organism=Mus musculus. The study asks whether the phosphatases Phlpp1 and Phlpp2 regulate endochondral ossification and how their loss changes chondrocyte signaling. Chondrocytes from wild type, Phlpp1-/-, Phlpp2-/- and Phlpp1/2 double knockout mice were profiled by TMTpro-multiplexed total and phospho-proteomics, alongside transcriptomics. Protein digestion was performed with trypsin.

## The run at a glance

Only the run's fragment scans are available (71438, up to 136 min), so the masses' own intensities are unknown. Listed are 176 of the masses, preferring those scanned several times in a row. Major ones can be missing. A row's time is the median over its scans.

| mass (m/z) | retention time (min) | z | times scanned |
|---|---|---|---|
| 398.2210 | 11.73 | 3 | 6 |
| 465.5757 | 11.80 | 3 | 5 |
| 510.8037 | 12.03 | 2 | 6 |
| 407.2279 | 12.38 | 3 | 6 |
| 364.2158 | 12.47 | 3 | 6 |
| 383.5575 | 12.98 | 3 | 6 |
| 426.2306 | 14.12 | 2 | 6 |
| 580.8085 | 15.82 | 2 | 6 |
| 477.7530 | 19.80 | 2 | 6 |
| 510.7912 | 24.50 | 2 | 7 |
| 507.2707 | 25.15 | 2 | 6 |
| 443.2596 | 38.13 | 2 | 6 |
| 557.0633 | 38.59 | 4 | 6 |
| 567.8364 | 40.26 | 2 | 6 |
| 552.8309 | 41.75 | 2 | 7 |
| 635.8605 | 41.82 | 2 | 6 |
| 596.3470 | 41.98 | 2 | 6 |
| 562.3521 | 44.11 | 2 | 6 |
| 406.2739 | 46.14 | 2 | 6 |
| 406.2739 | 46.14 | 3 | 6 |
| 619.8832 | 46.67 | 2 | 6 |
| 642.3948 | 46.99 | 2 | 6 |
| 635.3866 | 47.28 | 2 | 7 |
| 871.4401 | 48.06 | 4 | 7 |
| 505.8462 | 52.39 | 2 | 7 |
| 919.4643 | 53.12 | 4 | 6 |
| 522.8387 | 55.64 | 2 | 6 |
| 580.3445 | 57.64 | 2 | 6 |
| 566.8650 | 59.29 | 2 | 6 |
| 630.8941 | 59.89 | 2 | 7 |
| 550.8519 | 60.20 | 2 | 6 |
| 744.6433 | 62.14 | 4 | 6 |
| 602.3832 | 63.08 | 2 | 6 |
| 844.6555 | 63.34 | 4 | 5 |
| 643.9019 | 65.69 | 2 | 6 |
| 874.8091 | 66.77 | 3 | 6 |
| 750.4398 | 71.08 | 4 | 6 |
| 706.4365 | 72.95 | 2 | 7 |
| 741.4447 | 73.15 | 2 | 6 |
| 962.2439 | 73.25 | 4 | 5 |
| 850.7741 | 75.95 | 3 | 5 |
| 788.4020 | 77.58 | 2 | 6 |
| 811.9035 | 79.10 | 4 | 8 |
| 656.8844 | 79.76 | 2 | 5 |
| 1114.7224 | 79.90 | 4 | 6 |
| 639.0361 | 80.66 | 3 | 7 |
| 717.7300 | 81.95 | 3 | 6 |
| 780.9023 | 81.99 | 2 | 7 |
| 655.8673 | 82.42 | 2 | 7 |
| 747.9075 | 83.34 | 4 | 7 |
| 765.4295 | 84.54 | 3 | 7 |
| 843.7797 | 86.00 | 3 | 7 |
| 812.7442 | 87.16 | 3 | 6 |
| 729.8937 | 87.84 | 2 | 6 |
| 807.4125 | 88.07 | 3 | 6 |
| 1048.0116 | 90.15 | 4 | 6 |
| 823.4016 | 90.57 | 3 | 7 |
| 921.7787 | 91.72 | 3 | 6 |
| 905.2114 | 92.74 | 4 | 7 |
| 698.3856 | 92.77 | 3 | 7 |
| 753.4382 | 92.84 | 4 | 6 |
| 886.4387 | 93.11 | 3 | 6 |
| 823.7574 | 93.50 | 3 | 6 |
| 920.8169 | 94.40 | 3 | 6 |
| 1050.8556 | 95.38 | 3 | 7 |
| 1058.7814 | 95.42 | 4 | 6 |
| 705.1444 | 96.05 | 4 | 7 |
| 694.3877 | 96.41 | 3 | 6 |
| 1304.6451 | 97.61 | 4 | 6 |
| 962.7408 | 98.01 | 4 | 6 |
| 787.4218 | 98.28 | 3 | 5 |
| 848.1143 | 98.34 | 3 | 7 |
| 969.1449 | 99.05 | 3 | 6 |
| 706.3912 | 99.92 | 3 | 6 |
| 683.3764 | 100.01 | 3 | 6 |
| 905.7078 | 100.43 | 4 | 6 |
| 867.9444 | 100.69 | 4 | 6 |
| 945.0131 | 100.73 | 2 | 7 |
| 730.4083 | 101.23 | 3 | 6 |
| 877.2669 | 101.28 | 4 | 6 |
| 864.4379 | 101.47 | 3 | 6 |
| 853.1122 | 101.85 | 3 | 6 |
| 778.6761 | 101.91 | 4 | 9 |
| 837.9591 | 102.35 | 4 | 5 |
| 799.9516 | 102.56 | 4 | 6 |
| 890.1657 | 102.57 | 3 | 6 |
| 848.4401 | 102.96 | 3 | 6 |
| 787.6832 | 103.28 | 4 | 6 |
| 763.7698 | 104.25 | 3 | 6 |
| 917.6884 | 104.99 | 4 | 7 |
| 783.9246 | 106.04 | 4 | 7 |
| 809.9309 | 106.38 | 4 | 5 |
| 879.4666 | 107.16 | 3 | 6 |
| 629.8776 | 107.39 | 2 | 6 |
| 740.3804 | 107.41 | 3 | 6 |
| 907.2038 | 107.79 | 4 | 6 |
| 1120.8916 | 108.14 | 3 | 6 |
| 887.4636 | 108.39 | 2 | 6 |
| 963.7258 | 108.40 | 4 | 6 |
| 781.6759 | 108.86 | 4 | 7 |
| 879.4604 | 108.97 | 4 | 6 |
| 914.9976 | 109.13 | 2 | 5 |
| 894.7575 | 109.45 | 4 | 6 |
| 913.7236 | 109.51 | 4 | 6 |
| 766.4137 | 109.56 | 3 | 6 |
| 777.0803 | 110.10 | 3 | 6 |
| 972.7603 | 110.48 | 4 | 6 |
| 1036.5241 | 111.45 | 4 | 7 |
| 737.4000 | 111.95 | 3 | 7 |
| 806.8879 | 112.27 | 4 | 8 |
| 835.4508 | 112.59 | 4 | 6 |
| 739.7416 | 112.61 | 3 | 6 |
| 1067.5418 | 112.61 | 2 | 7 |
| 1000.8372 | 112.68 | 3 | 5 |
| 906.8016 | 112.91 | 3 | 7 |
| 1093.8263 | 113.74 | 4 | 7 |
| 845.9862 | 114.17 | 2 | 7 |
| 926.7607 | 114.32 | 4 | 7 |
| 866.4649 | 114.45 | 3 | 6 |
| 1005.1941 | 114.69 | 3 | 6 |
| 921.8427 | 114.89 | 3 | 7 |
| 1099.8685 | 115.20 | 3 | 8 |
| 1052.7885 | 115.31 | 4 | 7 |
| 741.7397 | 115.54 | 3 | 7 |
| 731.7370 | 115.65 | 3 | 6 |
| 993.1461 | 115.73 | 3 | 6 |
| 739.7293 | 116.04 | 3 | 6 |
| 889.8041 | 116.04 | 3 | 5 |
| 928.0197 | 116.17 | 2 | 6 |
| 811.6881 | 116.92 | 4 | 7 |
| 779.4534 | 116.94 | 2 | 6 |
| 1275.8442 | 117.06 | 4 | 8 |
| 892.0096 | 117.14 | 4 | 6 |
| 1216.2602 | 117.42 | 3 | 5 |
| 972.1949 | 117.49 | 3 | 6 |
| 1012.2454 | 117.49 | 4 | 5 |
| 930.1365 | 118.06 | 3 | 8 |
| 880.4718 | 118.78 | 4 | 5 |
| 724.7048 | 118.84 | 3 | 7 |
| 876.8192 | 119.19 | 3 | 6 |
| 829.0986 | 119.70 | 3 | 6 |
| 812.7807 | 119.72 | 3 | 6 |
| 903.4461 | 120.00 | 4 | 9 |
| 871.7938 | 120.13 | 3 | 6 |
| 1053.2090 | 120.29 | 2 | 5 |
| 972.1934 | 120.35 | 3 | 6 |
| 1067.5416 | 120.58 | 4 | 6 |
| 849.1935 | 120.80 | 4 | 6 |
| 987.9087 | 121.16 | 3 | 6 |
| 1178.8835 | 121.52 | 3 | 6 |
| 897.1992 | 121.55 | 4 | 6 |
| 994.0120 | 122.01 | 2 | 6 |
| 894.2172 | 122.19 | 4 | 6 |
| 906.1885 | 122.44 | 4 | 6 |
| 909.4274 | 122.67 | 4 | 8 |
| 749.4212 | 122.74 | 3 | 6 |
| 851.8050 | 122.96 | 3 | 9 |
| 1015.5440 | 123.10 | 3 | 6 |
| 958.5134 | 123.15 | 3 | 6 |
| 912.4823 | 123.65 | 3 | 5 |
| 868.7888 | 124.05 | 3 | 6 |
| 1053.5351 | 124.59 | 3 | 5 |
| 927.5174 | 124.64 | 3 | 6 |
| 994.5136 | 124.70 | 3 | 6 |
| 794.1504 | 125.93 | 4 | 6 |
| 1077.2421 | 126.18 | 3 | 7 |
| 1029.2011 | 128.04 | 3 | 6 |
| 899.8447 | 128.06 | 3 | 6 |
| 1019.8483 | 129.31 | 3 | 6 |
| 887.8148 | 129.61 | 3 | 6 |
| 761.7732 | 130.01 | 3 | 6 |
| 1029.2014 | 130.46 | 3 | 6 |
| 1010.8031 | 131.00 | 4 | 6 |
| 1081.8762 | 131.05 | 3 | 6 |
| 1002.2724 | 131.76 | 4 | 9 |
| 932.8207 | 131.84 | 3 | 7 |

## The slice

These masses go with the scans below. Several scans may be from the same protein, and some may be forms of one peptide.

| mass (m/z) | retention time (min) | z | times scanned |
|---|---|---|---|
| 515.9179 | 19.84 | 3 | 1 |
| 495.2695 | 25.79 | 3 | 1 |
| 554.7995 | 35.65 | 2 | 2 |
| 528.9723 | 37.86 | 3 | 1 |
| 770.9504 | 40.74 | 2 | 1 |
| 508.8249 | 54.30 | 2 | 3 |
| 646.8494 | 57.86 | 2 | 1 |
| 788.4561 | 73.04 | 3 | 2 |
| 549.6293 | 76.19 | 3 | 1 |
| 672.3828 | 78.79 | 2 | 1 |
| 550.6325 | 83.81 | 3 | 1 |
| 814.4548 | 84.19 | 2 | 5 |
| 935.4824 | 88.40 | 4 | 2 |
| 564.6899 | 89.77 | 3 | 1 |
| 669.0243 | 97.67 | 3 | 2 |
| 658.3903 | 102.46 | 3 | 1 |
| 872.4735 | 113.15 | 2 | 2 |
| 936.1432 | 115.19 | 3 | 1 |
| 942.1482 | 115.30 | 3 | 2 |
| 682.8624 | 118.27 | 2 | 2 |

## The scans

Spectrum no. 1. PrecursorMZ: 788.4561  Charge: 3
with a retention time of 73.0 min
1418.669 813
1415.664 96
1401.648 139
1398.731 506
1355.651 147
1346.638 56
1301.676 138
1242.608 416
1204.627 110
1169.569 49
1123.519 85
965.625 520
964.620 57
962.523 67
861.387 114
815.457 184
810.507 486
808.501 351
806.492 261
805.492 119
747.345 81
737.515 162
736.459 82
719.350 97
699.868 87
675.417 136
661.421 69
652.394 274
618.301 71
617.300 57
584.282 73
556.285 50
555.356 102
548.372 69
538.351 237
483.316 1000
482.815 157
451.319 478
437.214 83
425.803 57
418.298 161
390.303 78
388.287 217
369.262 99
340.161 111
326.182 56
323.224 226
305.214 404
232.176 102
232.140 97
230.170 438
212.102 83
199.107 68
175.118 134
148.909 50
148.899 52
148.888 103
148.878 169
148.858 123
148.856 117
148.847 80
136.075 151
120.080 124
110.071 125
Assigned peaks: 451.319 [y1]; 538.351 [y2]; 652.394 [y3]; 815.457 [y4]; 962.523 [y5]; 1204.627 [y8]; 1301.676 [y9]; 1398.731 [y10]; 699.868 [y10(2+)]; 737.515 [b1]; 369.262 [b1(2+)]; 425.803 [b2(2+)]; 965.625 [b3]; 483.316 [b3(2+)]; 212.102 [PGG internal]; 340.161 [PGGQ internal]; 437.214 [PPGGQ internal]; 584.282 [PPGGQF internal]; 120.080 [immonium F]; 136.075 [immonium Y]; 305.214 [tag ion]
Suggested sequence: (+304.21)-K(+304.21)LDPPGGQFYNSK(+304.21) (confident)

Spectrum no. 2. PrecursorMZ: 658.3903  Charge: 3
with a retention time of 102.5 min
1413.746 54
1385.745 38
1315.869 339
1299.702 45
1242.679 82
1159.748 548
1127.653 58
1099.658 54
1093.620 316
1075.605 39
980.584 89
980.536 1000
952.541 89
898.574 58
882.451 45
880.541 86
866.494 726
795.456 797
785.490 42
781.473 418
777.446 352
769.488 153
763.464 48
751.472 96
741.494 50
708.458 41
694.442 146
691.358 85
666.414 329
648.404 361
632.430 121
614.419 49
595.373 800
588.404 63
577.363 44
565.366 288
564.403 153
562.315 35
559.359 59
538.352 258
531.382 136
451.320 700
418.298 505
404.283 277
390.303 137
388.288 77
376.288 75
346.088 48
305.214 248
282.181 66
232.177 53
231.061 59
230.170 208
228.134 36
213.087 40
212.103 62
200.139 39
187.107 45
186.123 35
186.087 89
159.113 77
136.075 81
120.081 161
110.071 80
Assigned peaks: 451.320 [y1]; 538.352 [y2]; 595.373 [y3]; 694.442 [y4]; 781.473 [y5]; 880.541 [y6]; 418.298 [b1]; 565.366 [b2]; 666.414 [b3]; 795.456 [b4]; 866.494 [b5]; 980.536 [b6]; 1093.620 [b7]; 577.363 [y3-H2O]; 763.464 [y5-H2O]; 648.404 [b3-H2O]; 777.446 [b4-H2O]; 1075.605 [b7-H2O]; 390.303 [a1]; 952.541 [a6]; 159.113 [VS-CO internal]; 186.087 [AN internal]; 187.107 [VS internal]; 200.139 [NL-CO internal]; 228.134 [NL internal]; 120.081 [immonium F]; 305.214 [tag ion]
Suggested sequence: (+304.21)-IFTEANLVSVGSK(+304.21) (confident)

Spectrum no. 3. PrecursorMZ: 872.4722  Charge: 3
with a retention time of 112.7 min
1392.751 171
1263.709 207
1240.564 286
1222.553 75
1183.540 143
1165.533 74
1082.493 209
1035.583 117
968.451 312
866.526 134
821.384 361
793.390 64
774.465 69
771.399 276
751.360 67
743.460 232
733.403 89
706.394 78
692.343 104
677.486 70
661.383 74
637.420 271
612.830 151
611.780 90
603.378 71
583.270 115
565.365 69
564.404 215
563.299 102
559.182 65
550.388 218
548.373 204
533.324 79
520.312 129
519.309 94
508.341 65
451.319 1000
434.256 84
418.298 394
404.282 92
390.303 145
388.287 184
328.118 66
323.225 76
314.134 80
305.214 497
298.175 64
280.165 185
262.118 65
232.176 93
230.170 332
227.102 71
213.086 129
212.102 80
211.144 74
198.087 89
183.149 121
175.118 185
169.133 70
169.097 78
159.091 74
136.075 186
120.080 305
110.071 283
Assigned peaks: 451.319 [y1]; 550.388 [y2]; 637.420 [y3]; 866.526 [y5]; 434.256 [b1]; 563.299 [b2]; 692.343 [b3]; 821.384 [b4]; 968.451 [b5]; 1082.493 [b6]; 1183.540 [b7]; 1240.564 [b8]; 1165.533 [b7-H2O]; 1222.553 [b8-H2O]; 793.390 [a4]; 280.165 [PLS-H2O internal]; 298.175 [PLS internal]; 120.080 [immonium F]; 305.214 [tag ion]
Suggested sequence: (+304.21)-EEEEFNTGPLSVLTQSVK(+304.21) (confident)

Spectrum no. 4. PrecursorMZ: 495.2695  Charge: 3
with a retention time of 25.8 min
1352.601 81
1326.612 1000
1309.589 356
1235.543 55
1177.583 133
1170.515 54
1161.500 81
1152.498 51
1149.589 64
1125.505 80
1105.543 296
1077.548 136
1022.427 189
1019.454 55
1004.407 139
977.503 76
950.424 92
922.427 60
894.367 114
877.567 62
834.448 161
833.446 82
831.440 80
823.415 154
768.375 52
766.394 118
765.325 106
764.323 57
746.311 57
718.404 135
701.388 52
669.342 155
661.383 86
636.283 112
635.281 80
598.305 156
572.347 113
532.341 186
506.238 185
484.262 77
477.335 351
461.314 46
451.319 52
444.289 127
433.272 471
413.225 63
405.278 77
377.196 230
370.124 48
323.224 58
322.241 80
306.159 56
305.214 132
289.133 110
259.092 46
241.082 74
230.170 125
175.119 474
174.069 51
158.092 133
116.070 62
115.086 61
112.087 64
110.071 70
Assigned peaks: 175.119 [y1]; 413.225 [y3]; 484.262 [y4]; 598.305 [y5]; 669.342 [y6]; 766.394 [y7]; 823.415 [y8]; 433.272 [b1]; 532.341 [b2]; 661.383 [b3]; 718.404 [b4]; 158.092 [y1-NH3]; 405.278 [a1]; 110.071 [immonium H]; 112.087 [immonium R-NH3]; 305.214 [tag ion]
Suggested sequence: (+304.21)-QVEGPANAHTR (confident)
Probable co-eluting peptide: (+304.21)-RQEEEEAMR, 3+, precursor 494.58. Ions: 306.159 [y2]; 377.196 [y3]; 506.238 [y4]; 635.281 [y5]; 764.323 [y6]; 1105.543 [b6]

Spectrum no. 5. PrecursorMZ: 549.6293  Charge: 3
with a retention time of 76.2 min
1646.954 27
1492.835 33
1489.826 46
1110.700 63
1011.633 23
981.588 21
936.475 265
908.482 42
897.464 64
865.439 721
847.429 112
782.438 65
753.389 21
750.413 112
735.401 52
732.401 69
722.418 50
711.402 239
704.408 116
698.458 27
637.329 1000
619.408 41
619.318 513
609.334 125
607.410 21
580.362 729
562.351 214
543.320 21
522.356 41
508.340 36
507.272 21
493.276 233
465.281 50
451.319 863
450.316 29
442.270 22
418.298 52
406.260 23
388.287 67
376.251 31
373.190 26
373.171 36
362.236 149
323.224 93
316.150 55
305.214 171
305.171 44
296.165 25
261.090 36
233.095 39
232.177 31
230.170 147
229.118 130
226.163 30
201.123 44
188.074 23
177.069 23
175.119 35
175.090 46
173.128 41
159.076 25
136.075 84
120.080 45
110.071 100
Assigned peaks: 451.319 [y1]; 226.163 [y1(2+)]; 580.362 [y2]; 711.402 [y3]; 782.438 [y4]; 897.464 [y5]; 362.236 [b1]; 493.276 [b2]; 637.329 [b4]; 750.413 [b5]; 865.439 [b6]; 936.475 [b7]; 562.351 [y2-H2O]; 619.318 [b4-H2O]; 732.401 [b5-H2O]; 847.429 [b6-H2O]; 465.281 [a2]; 609.334 [a4]; 722.418 [a5]; 908.482 [a7]; 173.128 [SL-CO internal]; 201.123 [SL internal]; 229.118 [LD internal]; 233.095 [ME-CO internal]; 261.090 [ME internal]; 316.150 [SLD internal]; 373.171 [GSLD internal]; 305.214 [tag ion]
Suggested sequence: (+304.21)-GMGSLDAMEK(+304.21) (confident)

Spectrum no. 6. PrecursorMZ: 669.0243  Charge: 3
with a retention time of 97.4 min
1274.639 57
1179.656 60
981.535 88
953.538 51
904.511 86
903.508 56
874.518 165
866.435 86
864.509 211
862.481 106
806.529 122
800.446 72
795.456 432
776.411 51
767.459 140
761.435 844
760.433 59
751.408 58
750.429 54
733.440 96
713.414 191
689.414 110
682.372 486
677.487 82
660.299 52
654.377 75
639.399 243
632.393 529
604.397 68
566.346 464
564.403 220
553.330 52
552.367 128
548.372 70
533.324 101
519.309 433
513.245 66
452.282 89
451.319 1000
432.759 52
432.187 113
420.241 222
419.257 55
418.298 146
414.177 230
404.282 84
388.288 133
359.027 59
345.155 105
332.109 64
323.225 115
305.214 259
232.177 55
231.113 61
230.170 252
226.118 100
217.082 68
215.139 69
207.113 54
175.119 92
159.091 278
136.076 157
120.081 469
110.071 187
Assigned peaks: 451.319 [y1]; 552.367 [y2]; 639.399 [y3]; 767.459 [y4]; 864.509 [y5]; 432.759 [y5(2+)]; 452.282 [b1]; 553.330 [b2]; 682.372 [b3]; 795.456 [b4]; 981.535 [b5]; 750.429 [y4-NH3]; 654.377 [a3]; 953.538 [a5]; 120.081 [immonium F]; 159.091 [immonium W]; 305.214 [tag ion]
Suggested sequence: (+304.21)-FTEIWC(+57.02)PQSTK(+304.21) (probable)

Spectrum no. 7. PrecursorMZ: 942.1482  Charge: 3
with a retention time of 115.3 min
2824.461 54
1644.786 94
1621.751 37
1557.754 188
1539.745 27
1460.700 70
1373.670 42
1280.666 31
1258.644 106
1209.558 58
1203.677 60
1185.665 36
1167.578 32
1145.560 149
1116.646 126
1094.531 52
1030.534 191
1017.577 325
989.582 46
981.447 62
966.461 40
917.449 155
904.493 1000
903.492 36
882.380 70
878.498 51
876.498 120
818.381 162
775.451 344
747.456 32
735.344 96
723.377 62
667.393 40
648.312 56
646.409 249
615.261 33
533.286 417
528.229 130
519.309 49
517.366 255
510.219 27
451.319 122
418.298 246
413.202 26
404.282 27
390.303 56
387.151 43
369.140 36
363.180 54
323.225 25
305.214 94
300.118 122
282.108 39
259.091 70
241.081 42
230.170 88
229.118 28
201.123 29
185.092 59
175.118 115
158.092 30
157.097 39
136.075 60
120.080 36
Assigned peaks: 175.118 [y1]; 363.180 [y3]; 533.286 [y5]; 648.312 [y6]; 735.344 [y7]; 882.380 [y8]; 981.447 [y9]; 1094.531 [y10]; 1209.558 [y11]; 1621.751 [y15]; 418.298 [b1]; 517.366 [b2]; 646.409 [b3]; 775.451 [b4]; 904.493 [b5]; 1017.577 [b6]; 1116.646 [b7]; 1203.677 [b8]; 158.092 [y1-NH3]; 818.381 [y8-CH4SO]; 917.449 [y9-CH4SO]; 1030.534 [y10-CH4SO]; 1145.560 [y11-CH4SO]; 1258.644 [y12-CH4SO]; 1373.670 [y13-CH4SO]; 1460.700 [y14-CH4SO]; 1557.754 [y15-CH4SO]; 1644.786 [y16-CH4SO]; 1185.665 [b8-H2O]; 390.303 [a1]; 747.456 [a4]; 876.498 [a5]; 989.582 [a6]; 157.097 [SP-CO internal]; 185.092 [SP internal]; 201.123 [VE-CO internal]; 229.118 [VE internal]; 241.081 [EE-H2O internal]; 259.091 [EE internal]; 282.108 [PSD-H2O internal]; 300.118 [PSD internal]; 387.151 [SPSD internal]; 413.202 [PSDL internal]; 528.229 [PSDLD internal]; 305.214 [tag ion]
Suggested sequence: (+304.21)-LVEEEIVSPSDLDLVM(+15.99)SDGLGMR (confident)

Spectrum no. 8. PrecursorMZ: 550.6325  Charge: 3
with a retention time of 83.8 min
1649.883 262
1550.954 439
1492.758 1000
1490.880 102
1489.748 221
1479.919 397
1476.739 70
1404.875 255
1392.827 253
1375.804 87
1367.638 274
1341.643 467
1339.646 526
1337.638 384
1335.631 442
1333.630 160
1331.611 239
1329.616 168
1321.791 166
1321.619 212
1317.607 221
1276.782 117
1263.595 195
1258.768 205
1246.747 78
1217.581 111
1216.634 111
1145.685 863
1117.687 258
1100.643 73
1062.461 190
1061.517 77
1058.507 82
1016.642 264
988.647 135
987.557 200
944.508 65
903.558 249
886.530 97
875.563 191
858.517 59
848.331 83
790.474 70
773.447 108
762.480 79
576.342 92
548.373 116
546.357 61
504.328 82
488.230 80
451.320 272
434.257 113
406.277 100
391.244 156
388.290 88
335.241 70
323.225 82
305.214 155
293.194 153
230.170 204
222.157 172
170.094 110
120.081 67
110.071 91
Assigned peaks: none made
Suggested sequence: unidentified

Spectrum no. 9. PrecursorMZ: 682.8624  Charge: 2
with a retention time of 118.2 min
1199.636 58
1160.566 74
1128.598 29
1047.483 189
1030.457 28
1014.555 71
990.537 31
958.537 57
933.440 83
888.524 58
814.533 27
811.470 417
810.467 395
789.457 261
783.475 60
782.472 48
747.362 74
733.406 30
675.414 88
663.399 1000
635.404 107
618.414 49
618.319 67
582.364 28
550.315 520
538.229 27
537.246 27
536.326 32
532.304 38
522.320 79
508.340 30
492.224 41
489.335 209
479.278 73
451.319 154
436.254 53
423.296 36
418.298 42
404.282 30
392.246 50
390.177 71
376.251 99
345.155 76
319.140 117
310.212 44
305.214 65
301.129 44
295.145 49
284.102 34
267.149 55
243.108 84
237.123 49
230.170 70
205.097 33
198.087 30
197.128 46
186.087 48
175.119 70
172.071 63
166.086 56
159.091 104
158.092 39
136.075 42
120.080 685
Assigned peaks: 166.086 [y1]; 237.123 [y2]; 392.246 [b1]; 479.278 [b2]; 550.315 [b3]; 663.399 [b4]; 810.467 [b5]; 1014.555 [b7]; 1128.598 [b8]; 1199.636 [b9]; 390.177 [y4-H2O]; 538.229 [y5-NH3]; 532.304 [b3-H2O]; 522.320 [a3]; 635.404 [a4]; 782.472 [a5]; 158.092 [NA-CO internal]; 172.071 [GN internal]; 186.087 [NA internal]; 205.097 [FG internal]; 243.108 [GNA internal]; 267.149 [FF-CO internal]; 295.145 [FF internal]; 319.140 [FGN internal]; 120.080 [immonium F]; 305.214 [tag ion]
Suggested sequence: (+304.21)-SSALFFGNAF (confident)

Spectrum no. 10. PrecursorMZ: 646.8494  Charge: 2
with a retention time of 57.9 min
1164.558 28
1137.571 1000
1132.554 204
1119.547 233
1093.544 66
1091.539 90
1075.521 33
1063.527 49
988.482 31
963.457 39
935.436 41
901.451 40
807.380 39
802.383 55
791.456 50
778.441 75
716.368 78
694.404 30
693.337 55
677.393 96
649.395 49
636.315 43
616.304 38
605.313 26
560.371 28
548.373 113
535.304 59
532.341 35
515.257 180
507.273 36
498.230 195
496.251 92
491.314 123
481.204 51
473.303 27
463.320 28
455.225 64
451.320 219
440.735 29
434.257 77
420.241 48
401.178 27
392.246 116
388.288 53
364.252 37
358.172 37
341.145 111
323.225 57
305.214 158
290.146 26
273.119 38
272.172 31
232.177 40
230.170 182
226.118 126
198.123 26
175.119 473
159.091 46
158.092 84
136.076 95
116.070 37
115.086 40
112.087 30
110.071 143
Assigned peaks: 175.119 [y1]; 290.146 [y2]; 515.257 [y4]; 616.304 [y5]; 802.383 [y6]; 901.451 [y7]; 392.246 [b1]; 491.314 [b2]; 677.393 [b3]; 778.441 [b4]; 158.092 [y1-NH3]; 273.119 [y2-NH3]; 401.178 [y3-NH3]; 498.230 [y4-NH3]; 473.303 [b2-H2O]; 364.252 [a1]; 463.320 [a2]; 649.395 [a3]; 341.145 [PQD internal]; 112.087 [immonium R-NH3]; 159.091 [immonium W]; 305.214 [tag ion]
Suggested sequence: (+304.21)-SVWTPQDR (confident)

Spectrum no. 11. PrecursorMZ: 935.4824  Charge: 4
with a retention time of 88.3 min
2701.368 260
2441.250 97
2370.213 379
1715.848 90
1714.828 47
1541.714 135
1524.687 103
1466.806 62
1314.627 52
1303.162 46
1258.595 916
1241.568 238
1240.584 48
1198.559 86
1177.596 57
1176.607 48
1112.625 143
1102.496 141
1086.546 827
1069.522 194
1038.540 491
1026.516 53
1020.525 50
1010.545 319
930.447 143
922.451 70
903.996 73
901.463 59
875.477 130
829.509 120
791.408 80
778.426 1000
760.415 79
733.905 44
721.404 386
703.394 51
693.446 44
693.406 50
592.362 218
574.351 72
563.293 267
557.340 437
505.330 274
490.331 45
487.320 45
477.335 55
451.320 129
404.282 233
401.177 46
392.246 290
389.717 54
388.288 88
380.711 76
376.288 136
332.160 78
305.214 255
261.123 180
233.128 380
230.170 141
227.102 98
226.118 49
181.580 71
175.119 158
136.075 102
Assigned peaks: 175.119 [y1]; 563.293 [y5]; 1086.546 [y9]; 1258.595 [y11]; 1541.714 [y14]; 2370.213 [y19]; 2441.250 [y20]; 2701.368 [y22]; 392.246 [b1]; 505.330 [b2]; 592.362 [b3]; 721.404 [b4]; 778.426 [b5]; 875.477 [b6]; 1038.540 [b7]; 922.451 [y8-NH3]; 1069.522 [y9-NH3]; 1240.584 [y11-H2O]; 1241.568 [y11-NH3]; 1524.687 [y14-NH3]; 1176.607 [y19-H2O(2+)]; 487.320 [b2-H2O]; 574.351 [b3-H2O]; 703.394 [b4-H2O]; 760.415 [b5-H2O]; 1020.525 [b7-H2O]; 477.335 [a2]; 693.406 [a4]; 1010.545 [a7]; 226.118 [PAG internal]; 227.102 [PE internal]; 233.128 [PY-CO internal]; 261.123 [PY internal]; 332.160 [PYA internal]; 490.331 [GK(+304.21) internal]; 829.509 [PELGK(+304.21) internal]; 136.075 [immonium Y]; 305.214 [tag ion]
Suggested sequence: (+304.21)-SLSEGPYPYAPELGK(+304.21)PAN(+0.98)GDFGYRPAGYR (confident)

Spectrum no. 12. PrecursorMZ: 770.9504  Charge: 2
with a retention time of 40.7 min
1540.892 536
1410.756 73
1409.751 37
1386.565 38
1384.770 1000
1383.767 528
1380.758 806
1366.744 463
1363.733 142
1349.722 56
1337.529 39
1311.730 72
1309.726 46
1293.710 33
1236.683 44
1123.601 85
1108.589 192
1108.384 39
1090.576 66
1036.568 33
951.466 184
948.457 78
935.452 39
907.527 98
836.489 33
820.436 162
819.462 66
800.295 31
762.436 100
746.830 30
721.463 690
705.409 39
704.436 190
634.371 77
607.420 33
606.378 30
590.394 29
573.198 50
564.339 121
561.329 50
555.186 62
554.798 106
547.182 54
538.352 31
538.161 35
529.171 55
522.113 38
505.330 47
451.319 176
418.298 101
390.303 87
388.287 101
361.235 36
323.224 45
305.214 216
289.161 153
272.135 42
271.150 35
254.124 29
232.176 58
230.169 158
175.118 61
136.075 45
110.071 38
Assigned peaks: 451.319 [y1]; 607.420 [y2]; 721.463 [y3]; 836.489 [y4]; 907.527 [y5]; 1036.568 [y6]; 1123.601 [y7]; 418.298 [b1]; 505.330 [b2]; 634.371 [b3]; 705.409 [b4]; 820.436 [b5]; 1090.576 [b7]; 590.394 [y2-NH3]; 704.436 [y3-NH3]; 819.462 [y4-NH3]; 390.303 [a1]; 606.378 [a3]; 762.436 [prec-NH3(2+)]; 1540.892 [prec]; 305.214 [tag ion]
Suggested sequence: (+304.21)-LSEADNRK(+304.21) (confident)

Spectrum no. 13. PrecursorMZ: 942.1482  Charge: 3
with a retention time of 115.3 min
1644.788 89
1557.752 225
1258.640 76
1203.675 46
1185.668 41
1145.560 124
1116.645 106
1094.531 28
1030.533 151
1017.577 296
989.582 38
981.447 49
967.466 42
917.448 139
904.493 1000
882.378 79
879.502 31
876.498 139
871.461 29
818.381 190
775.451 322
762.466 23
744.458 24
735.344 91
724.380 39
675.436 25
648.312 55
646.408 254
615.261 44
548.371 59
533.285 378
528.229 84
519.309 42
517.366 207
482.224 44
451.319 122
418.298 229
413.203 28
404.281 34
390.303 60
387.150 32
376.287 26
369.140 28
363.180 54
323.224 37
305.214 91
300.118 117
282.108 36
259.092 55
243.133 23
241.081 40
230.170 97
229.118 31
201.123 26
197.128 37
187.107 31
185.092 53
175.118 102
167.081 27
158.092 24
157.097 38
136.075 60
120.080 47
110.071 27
Same precursor as scan 7 and at about the same time. The peaks in common include that scan's y1, y3, y5, y6, y7, y8, y9 and y10.
Assigned peaks: 175.118 [y1]; 363.180 [y3]; 533.285 [y5]; 648.312 [y6]; 735.344 [y7]; 882.378 [y8]; 981.447 [y9]; 1094.531 [y10]; 418.298 [b1]; 517.366 [b2]; 646.408 [b3]; 775.451 [b4]; 904.493 [b5]; 1017.577 [b6]; 1116.645 [b7]; 1203.675 [b8]; 158.092 [y1-NH3]; 818.381 [y8-CH4SO]; 917.448 [y9-CH4SO]; 482.224 [y9-H2O(2+)]; 1030.533 [y10-CH4SO]; 1145.560 [y11-CH4SO]; 1258.640 [y12-CH4SO]; 1557.752 [y15-CH4SO]; 1644.788 [y16-CH4SO]; 1185.668 [b8-H2O]; 390.303 [a1]; 876.498 [a5]; 989.582 [a6]; 157.097 [SP-CO internal]; 167.081 [SP-H2O internal]; 185.092 [SP internal]; 187.107 [VS internal]; 201.123 [VE-CO internal]; 229.118 [VE internal]; 241.081 [EE-H2O internal]; 243.133 [EI internal]; 259.092 [EE internal]; 282.108 [PSD-H2O internal]; 300.118 [PSD internal]; 387.150 [SPSD internal]; 413.203 [PSDL internal]; 528.229 [PSDLD internal]; 305.214 [tag ion]
Suggested sequence: (+304.21)-LVEEEIVSPSDLDLVM(+15.99)SDGLGMR (confident)

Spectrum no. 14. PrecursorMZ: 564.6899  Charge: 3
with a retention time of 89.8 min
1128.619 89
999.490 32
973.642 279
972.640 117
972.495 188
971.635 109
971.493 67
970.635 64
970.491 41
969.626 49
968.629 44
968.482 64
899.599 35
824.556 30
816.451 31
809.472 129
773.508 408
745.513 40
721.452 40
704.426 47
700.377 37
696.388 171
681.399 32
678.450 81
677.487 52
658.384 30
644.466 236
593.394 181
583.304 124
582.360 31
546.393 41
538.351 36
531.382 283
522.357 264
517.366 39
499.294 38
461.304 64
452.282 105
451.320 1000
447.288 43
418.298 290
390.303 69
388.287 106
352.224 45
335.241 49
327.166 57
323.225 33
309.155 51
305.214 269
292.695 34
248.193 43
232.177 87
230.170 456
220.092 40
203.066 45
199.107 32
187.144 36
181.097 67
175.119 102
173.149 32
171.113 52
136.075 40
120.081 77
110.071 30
Assigned peaks: 451.320 [y1]; 522.357 [y2]; 593.394 [y3]; 721.452 [y4]; 418.298 [b1]; 531.382 [b2]; 644.466 [b3]; 773.508 [b4]; 704.426 [y4-NH3]; 390.303 [a1]; 745.513 [a4]; 171.113 [PT-CO internal]; 181.097 [PT-H2O internal]; 199.107 [PT internal]; 309.155 [PTQ-H2O internal]; 327.166 [PTQ internal]; 305.214 [tag ion]
Suggested sequence: (+304.21)-LLLEPTQAAK(+304.21) (confident)

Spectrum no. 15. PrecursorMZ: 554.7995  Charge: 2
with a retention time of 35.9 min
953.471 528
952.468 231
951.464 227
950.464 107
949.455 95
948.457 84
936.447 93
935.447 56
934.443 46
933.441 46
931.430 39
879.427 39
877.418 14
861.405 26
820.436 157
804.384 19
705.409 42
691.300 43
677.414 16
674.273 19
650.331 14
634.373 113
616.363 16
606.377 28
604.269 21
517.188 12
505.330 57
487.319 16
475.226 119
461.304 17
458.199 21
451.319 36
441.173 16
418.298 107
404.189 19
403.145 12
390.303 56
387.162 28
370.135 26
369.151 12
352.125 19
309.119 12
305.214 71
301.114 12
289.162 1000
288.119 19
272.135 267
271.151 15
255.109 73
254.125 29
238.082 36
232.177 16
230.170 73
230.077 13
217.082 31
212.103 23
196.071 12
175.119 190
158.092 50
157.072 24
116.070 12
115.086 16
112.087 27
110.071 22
Against scan 12, this peptide measures about 432.30 Da lighter. Recurring here: that scan's b1, b2, b3, b4 and b5. Moved by the same mass: that scan's y2 to 175.119 (y1 here), y3 to 289.162 (y2 here), y4 to 404.189 (y3 here), y5 to 475.226 (y4 here), y6 to 604.269 (y5 here).
Assigned peaks: 175.119 [y1]; 289.162 [y2]; 404.189 [y3]; 475.226 [y4]; 604.269 [y5]; 691.300 [y6]; 418.298 [b1]; 505.330 [b2]; 634.373 [b3]; 705.409 [b4]; 820.436 [b5]; 158.092 [y1-NH3]; 271.151 [y2-H2O]; 272.135 [y2-NH3]; 387.162 [y3-NH3]; 458.199 [y4-NH3]; 674.273 [y6-NH3]; 487.319 [b2-H2O]; 616.363 [b3-H2O]; 390.303 [a1]; 606.377 [a3]; 677.414 [a4]; 217.082 [SE internal]; 230.077 [DN internal]; 288.119 [SEA internal]; 301.114 [ADN internal]; 403.145 [SEAD internal]; 112.087 [immonium R-NH3]; 305.214 [tag ion]
Suggested sequence: (+304.21)-LSEADNR (confident)

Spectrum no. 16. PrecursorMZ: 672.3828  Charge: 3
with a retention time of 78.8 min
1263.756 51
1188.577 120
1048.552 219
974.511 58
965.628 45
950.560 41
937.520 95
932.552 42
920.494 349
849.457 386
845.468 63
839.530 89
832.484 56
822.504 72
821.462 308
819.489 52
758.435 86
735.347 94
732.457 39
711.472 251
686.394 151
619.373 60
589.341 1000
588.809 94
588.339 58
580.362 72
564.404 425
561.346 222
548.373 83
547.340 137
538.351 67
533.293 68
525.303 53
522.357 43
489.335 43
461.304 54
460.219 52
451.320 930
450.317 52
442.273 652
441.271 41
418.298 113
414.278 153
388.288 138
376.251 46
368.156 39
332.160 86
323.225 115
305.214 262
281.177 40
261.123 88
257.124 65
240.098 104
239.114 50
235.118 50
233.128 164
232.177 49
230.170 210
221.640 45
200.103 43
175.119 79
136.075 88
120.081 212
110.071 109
Assigned peaks: 451.320 [y1]; 564.404 [y2]; 711.472 [y3]; 839.530 [y4]; 442.273 [b1]; 221.640 [b1(2+)]; 589.341 [b2]; 686.394 [b3]; 849.457 [b4]; 920.494 [b5]; 1048.552 [b6]; 588.809 [b7(2+)]; 822.504 [y4-NH3]; 950.560 [y5-NH3]; 414.278 [a1]; 561.346 [a2]; 821.462 [a4]; 200.103 [AQ internal]; 233.128 [PY-CO internal]; 257.124 [QQ internal]; 261.123 [PY internal]; 332.160 [PYA internal]; 460.219 [PYAQ internal]; 110.071 [immonium H]; 120.081 [immonium F]; 136.075 [immonium Y]; 305.214 [tag ion]
Suggested sequence: (+304.21)-HFPYAQQQFLK(+304.21) (confident)

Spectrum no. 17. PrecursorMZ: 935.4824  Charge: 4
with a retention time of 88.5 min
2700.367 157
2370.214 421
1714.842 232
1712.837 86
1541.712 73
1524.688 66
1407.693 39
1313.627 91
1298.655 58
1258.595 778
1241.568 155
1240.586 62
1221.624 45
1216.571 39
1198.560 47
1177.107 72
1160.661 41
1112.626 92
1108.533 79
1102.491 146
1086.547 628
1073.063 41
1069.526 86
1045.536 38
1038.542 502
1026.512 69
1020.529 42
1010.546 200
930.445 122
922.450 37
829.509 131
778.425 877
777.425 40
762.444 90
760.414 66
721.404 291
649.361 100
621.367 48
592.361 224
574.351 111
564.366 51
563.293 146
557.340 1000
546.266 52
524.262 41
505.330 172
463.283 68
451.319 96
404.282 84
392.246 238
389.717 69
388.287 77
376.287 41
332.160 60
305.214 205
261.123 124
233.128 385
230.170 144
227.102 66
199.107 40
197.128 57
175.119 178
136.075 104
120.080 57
The same precursor as scan 11 and at about the same time. Recurring here: that scan's b5, b7, y1, y5, y9, y11, y14 and y19.
Assigned peaks: 175.119 [y1]; 563.293 [y5]; 1086.547 [y9]; 1258.595 [y11]; 1541.712 [y14]; 2370.214 [y19]; 392.246 [b1]; 505.330 [b2]; 592.361 [b3]; 721.404 [b4]; 778.425 [b5]; 1038.542 [b7]; 1298.655 [b9]; 546.266 [y5-NH3]; 922.450 [y8-NH3]; 1069.526 [y9-NH3]; 1240.586 [y11-H2O]; 1241.568 [y11-NH3]; 1524.688 [y14-NH3]; 1177.107 [y19-NH3(2+)]; 574.351 [b3-H2O]; 760.414 [b5-H2O]; 1020.529 [b7-H2O]; 564.366 [a3]; 1010.546 [a7]; 199.107 [PE-CO internal]; 227.102 [PE internal]; 233.128 [PY-CO internal]; 261.123 [PY internal]; 332.160 [PYA internal]; 524.262 [FGYR internal]; 829.509 [PELGK(+304.21) internal]; 120.080 [immonium F]; 136.075 [immonium Y]; 305.214 [tag ion]
Suggested sequence: (+304.21)-SLSEGPYPYAPELGK(+304.21)PAN(+0.98)GDFGYRPAGYR (probable)

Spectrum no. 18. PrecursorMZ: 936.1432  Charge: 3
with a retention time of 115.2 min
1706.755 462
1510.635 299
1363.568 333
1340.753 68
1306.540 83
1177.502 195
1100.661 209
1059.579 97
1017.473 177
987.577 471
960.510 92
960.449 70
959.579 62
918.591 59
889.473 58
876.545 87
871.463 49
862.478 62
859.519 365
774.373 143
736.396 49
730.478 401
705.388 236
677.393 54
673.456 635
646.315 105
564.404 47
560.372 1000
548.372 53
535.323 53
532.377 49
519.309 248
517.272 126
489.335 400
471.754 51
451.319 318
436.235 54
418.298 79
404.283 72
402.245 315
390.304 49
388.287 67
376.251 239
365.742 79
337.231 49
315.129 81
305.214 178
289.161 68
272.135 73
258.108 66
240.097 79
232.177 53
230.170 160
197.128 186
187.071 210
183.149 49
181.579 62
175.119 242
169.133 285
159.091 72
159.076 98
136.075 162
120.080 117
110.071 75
Assigned peaks: 175.119 [y1]; 289.161 [y2]; 402.245 [y3]; 517.272 [y4]; 646.315 [y5]; 774.373 [y6]; 960.449 [y7]; 1017.473 [y8]; 1177.502 [y9]; 1306.540 [y10]; 1363.568 [y11]; 1510.635 [y12]; 1706.755 [y14]; 376.251 [b1]; 489.335 [b2]; 560.372 [b3]; 673.456 [b4]; 730.478 [b5]; 859.519 [b6]; 987.577 [b7]; 1100.661 [b8]; 272.135 [y2-NH3]; 532.377 [a3]; 959.579 [a7]; 159.076 [GE-CO internal]; 169.133 [PV-CO internal]; 187.071 [GE internal]; 197.128 [PV internal]; 240.097 [EQ-H2O internal]; 258.108 [EQ internal]; 315.129 [GEQ internal]; 120.080 [immonium F]; 159.091 [immonium W]; 305.214 [tag ion]
Suggested sequence: (+304.21)-ALAIGEQLPVFGEC(+57.02)GWQEDINR (confident)

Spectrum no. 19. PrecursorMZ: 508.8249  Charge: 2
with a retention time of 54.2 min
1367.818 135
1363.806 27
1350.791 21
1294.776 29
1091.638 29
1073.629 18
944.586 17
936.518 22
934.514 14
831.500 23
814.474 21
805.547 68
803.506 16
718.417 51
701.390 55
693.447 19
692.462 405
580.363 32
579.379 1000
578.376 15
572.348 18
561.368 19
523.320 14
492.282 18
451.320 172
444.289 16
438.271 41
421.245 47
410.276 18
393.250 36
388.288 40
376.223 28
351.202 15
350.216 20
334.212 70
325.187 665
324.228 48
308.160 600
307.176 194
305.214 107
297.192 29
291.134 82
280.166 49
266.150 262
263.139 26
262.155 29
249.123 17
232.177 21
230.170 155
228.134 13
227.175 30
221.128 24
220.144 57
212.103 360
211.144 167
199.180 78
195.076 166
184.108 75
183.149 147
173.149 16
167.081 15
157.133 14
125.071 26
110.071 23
Assigned peaks: 451.320 [y1]; 579.379 [y3]; 692.462 [y4]; 805.547 [y5]; 212.103 [b2]; 325.187 [b3]; 438.271 [b4]; 561.368 [y3-H2O]; 195.076 [b2-NH3]; 307.176 [b3-H2O]; 308.160 [b3-NH3]; 421.245 [b4-NH3]; 492.282 [b5-NH3]; 184.108 [a2]; 297.192 [a3]; 410.276 [a4]; 183.149 [PL-CO internal]; 199.180 [LI-CO internal]; 211.144 [PL internal]; 227.175 [LI internal]; 324.228 [PLI internal]; 305.214 [tag ion]
Suggested sequence: NPLIAGK(+304.21) (probable)

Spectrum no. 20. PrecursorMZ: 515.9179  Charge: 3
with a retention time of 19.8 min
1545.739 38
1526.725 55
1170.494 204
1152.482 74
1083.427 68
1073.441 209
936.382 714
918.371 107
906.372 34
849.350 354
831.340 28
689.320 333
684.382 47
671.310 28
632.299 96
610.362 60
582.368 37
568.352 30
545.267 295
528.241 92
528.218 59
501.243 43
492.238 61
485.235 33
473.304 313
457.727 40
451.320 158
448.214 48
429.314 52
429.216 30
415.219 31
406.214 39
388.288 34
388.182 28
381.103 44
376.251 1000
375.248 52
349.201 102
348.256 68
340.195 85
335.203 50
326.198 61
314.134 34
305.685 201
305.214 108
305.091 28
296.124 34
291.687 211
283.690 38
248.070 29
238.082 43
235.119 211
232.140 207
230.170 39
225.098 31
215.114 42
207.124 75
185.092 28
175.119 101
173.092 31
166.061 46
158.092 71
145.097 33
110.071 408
Assigned peaks: 175.119 [y1]; 232.140 [y2]; 448.214 [y4]; 545.267 [y5]; 632.299 [y6]; 689.320 [y7]; 849.350 [y8]; 936.382 [y9]; 1073.441 [y10]; 1170.494 [y11]; 376.251 [b1]; 473.304 [b2]; 610.362 [b3]; 305.685 [b3(2+)]; 349.201 [b4(2+)]; 429.216 [b5(2+)]; 457.727 [b6(2+)]; 501.243 [b7(2+)]; 158.092 [y1-NH3]; 215.114 [y2-NH3]; 528.241 [y5-NH3]; 671.310 [y7-H2O]; 831.340 [y8-H2O]; 918.371 [y9-H2O]; 528.218 [y10-H2O(2+)]; 1152.482 [y11-H2O]; 340.195 [b4-H2O(2+)]; 492.238 [b7-H2O(2+)]; 348.256 [a1]; 582.368 [a3]; 1545.739 [prec]; 185.092 [SP internal]; 207.124 [PH-CO internal]; 225.098 [HS internal]; 235.119 [PH internal]; 248.070 [SC(+57.02) internal]; 296.124 [PSE-H2O internal]; 305.091 [SC(+57.02)G internal]; 314.134 [PSE internal]; 110.071 [immonium H]; 305.214 [tag ion]
Suggested sequence: (+304.21)-APHSC(+57.02)GSPSEGR (confident)

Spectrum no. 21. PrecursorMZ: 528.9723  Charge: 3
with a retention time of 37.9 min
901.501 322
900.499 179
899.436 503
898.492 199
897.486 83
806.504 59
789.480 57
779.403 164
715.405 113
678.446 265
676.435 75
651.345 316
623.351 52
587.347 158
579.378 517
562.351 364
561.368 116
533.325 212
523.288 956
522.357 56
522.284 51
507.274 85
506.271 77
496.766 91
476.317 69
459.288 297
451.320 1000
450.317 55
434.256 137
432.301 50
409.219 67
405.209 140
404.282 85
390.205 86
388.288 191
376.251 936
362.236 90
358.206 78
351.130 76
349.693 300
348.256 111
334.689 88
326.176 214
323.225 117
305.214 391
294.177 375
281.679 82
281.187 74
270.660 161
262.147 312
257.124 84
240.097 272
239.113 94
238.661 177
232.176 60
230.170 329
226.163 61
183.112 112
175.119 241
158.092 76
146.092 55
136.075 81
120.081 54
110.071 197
Assigned peaks: 451.320 [y1]; 226.163 [y1(2+)]; 579.378 [y2]; 678.446 [y3]; 806.504 [y4]; 376.251 [b1]; 523.288 [b2]; 651.345 [b3]; 779.403 [b4]; 561.368 [y2-H2O]; 562.351 [y2-NH3]; 281.679 [y2-NH3(2+)]; 789.480 [y4-NH3]; 459.288 [b2-CH4SO]; 587.347 [b3-CH4SO]; 715.405 [b4-CH4SO]; 348.256 [a1]; 623.351 [a3]; 305.214 [tag ion]
Suggested sequence: (+304.21)-AM(+15.99)QQQVQK(+304.21) (confident)

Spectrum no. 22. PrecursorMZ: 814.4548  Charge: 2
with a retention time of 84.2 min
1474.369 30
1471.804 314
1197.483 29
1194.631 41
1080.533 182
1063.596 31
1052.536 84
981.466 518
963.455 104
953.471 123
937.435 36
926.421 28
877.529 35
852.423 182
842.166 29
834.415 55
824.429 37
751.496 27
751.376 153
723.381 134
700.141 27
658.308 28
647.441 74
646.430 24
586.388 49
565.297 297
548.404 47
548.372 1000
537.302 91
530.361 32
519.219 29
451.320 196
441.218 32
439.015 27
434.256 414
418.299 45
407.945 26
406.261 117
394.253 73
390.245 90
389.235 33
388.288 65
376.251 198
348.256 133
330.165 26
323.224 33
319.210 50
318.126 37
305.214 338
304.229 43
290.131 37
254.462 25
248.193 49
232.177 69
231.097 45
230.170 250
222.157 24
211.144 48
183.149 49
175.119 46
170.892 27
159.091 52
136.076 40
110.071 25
Assigned peaks: 451.320 [y1]; 548.372 [y2]; 647.441 [y3]; 877.529 [y5]; 434.256 [b1]; 565.297 [b2]; 751.376 [b3]; 852.423 [b4]; 981.466 [b5]; 1080.533 [b6]; 530.361 [y2-H2O]; 834.415 [b4-H2O]; 963.455 [b5-H2O]; 406.261 [a1]; 537.302 [a2]; 723.381 [a3]; 824.429 [a4]; 953.471 [a5]; 1052.536 [a6]; 231.097 [TE internal]; 290.131 [MW-CO internal]; 318.126 [MW internal]; 330.165 [TEV internal]; 159.091 [immonium W]; 305.214 [tag ion]
Suggested sequence: (+304.21)-EMWTEVPK(+304.21) (confident)

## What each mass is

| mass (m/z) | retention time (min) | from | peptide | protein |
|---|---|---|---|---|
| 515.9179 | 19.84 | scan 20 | (+304.21)-APHSC(+57.02)GSPSEGR | Tns2 |
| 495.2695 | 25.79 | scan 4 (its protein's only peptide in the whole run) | (+304.21)-QVEGPANAHTR | Dph7 (rests on one peptide) |
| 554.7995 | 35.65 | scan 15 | (+304.21)-LSEADNR | Ssr3 |
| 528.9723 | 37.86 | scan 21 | (+304.21)-AM(+15.99)QQQVQK(+304.21) | Hspbp1 |
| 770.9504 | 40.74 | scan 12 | (+304.21)-LSEADNRK(+304.21) | Ssr3 |
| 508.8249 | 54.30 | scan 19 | NPLIAGK(+304.21) | Snrpd2 |
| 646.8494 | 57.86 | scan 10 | (+304.21)-SVWTPQDR | Mdn1 |
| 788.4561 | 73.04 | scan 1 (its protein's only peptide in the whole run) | (+304.21)-K(+304.21)LDPPGGQFYNSK(+304.21) | Cd2bp2 (rests on one peptide) |
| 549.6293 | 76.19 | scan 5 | (+304.21)-GMGSLDAMEK(+304.21) | Impdh1 |
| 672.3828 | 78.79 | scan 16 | (+304.21)-HFPYAQQQFLK(+304.21) | Sil1 |
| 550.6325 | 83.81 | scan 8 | unassigned | - |
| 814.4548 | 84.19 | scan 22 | (+304.21)-EMWTEVPK(+304.21) | Snrpd2 |
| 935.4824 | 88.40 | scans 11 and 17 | (+304.21)-SLSEGPYPYAPELGK(+304.21)PAN(+0.98)GDFGYRPAGYR | Tns2 |
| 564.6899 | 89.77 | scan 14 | (+304.21)-LLLEPTQAAK(+304.21) | Mdn1 |
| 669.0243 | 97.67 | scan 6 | (+304.21)-FTEIWC(+57.02)PQSTK(+304.21) | Mdn1 |
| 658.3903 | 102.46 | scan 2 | (+304.21)-IFTEANLVSVGSK(+304.21) | Mdn1 |
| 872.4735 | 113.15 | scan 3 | (+304.21)-EEEEFNTGPLSVLTQSVK(+304.21) | Snrpd2 |
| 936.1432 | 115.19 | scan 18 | (+304.21)-ALAIGEQLPVFGEC(+57.02)GWQEDINR | Mdn1 |
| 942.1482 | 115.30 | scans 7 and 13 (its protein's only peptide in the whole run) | (+304.21)-LVEEEIVSPSDLDLVM(+15.99)SDGLGMR | Cryl1 (rests on one peptide) |
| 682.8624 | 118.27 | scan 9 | (+304.21)-SSALFFGNAF | Ssr3 |

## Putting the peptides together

- Scans 2, 6, 10, 14 and 18: 5 peptides of Midasin (Mdn1, A2ANY6). These scans cover residues 34-41, 1535-1545, 2639-2651, 2821-2842 and 5326-5335 of its 5589 residues.
- Scans 3, 19 and 22: 3 peptides of Small nuclear ribonucleoprotein Sm D2 (Snrpd2, P62317). These scans cover residues 20-37, 72-79 and 112-118 of its 118 residues.
- Scans 9, 12 and 15: 3 peptides of Translocon-associated protein subunit gamma (Ssr3, Q9DCF9). These scans cover residues 28-37 and 104-111 of its 185 residues.
- Scans 11, 17 and 20: 2 peptides of Tensin-2 (Tns2, Q8CGB6). These scans cover residues 646-674 and 805-816 of its 1400 residues.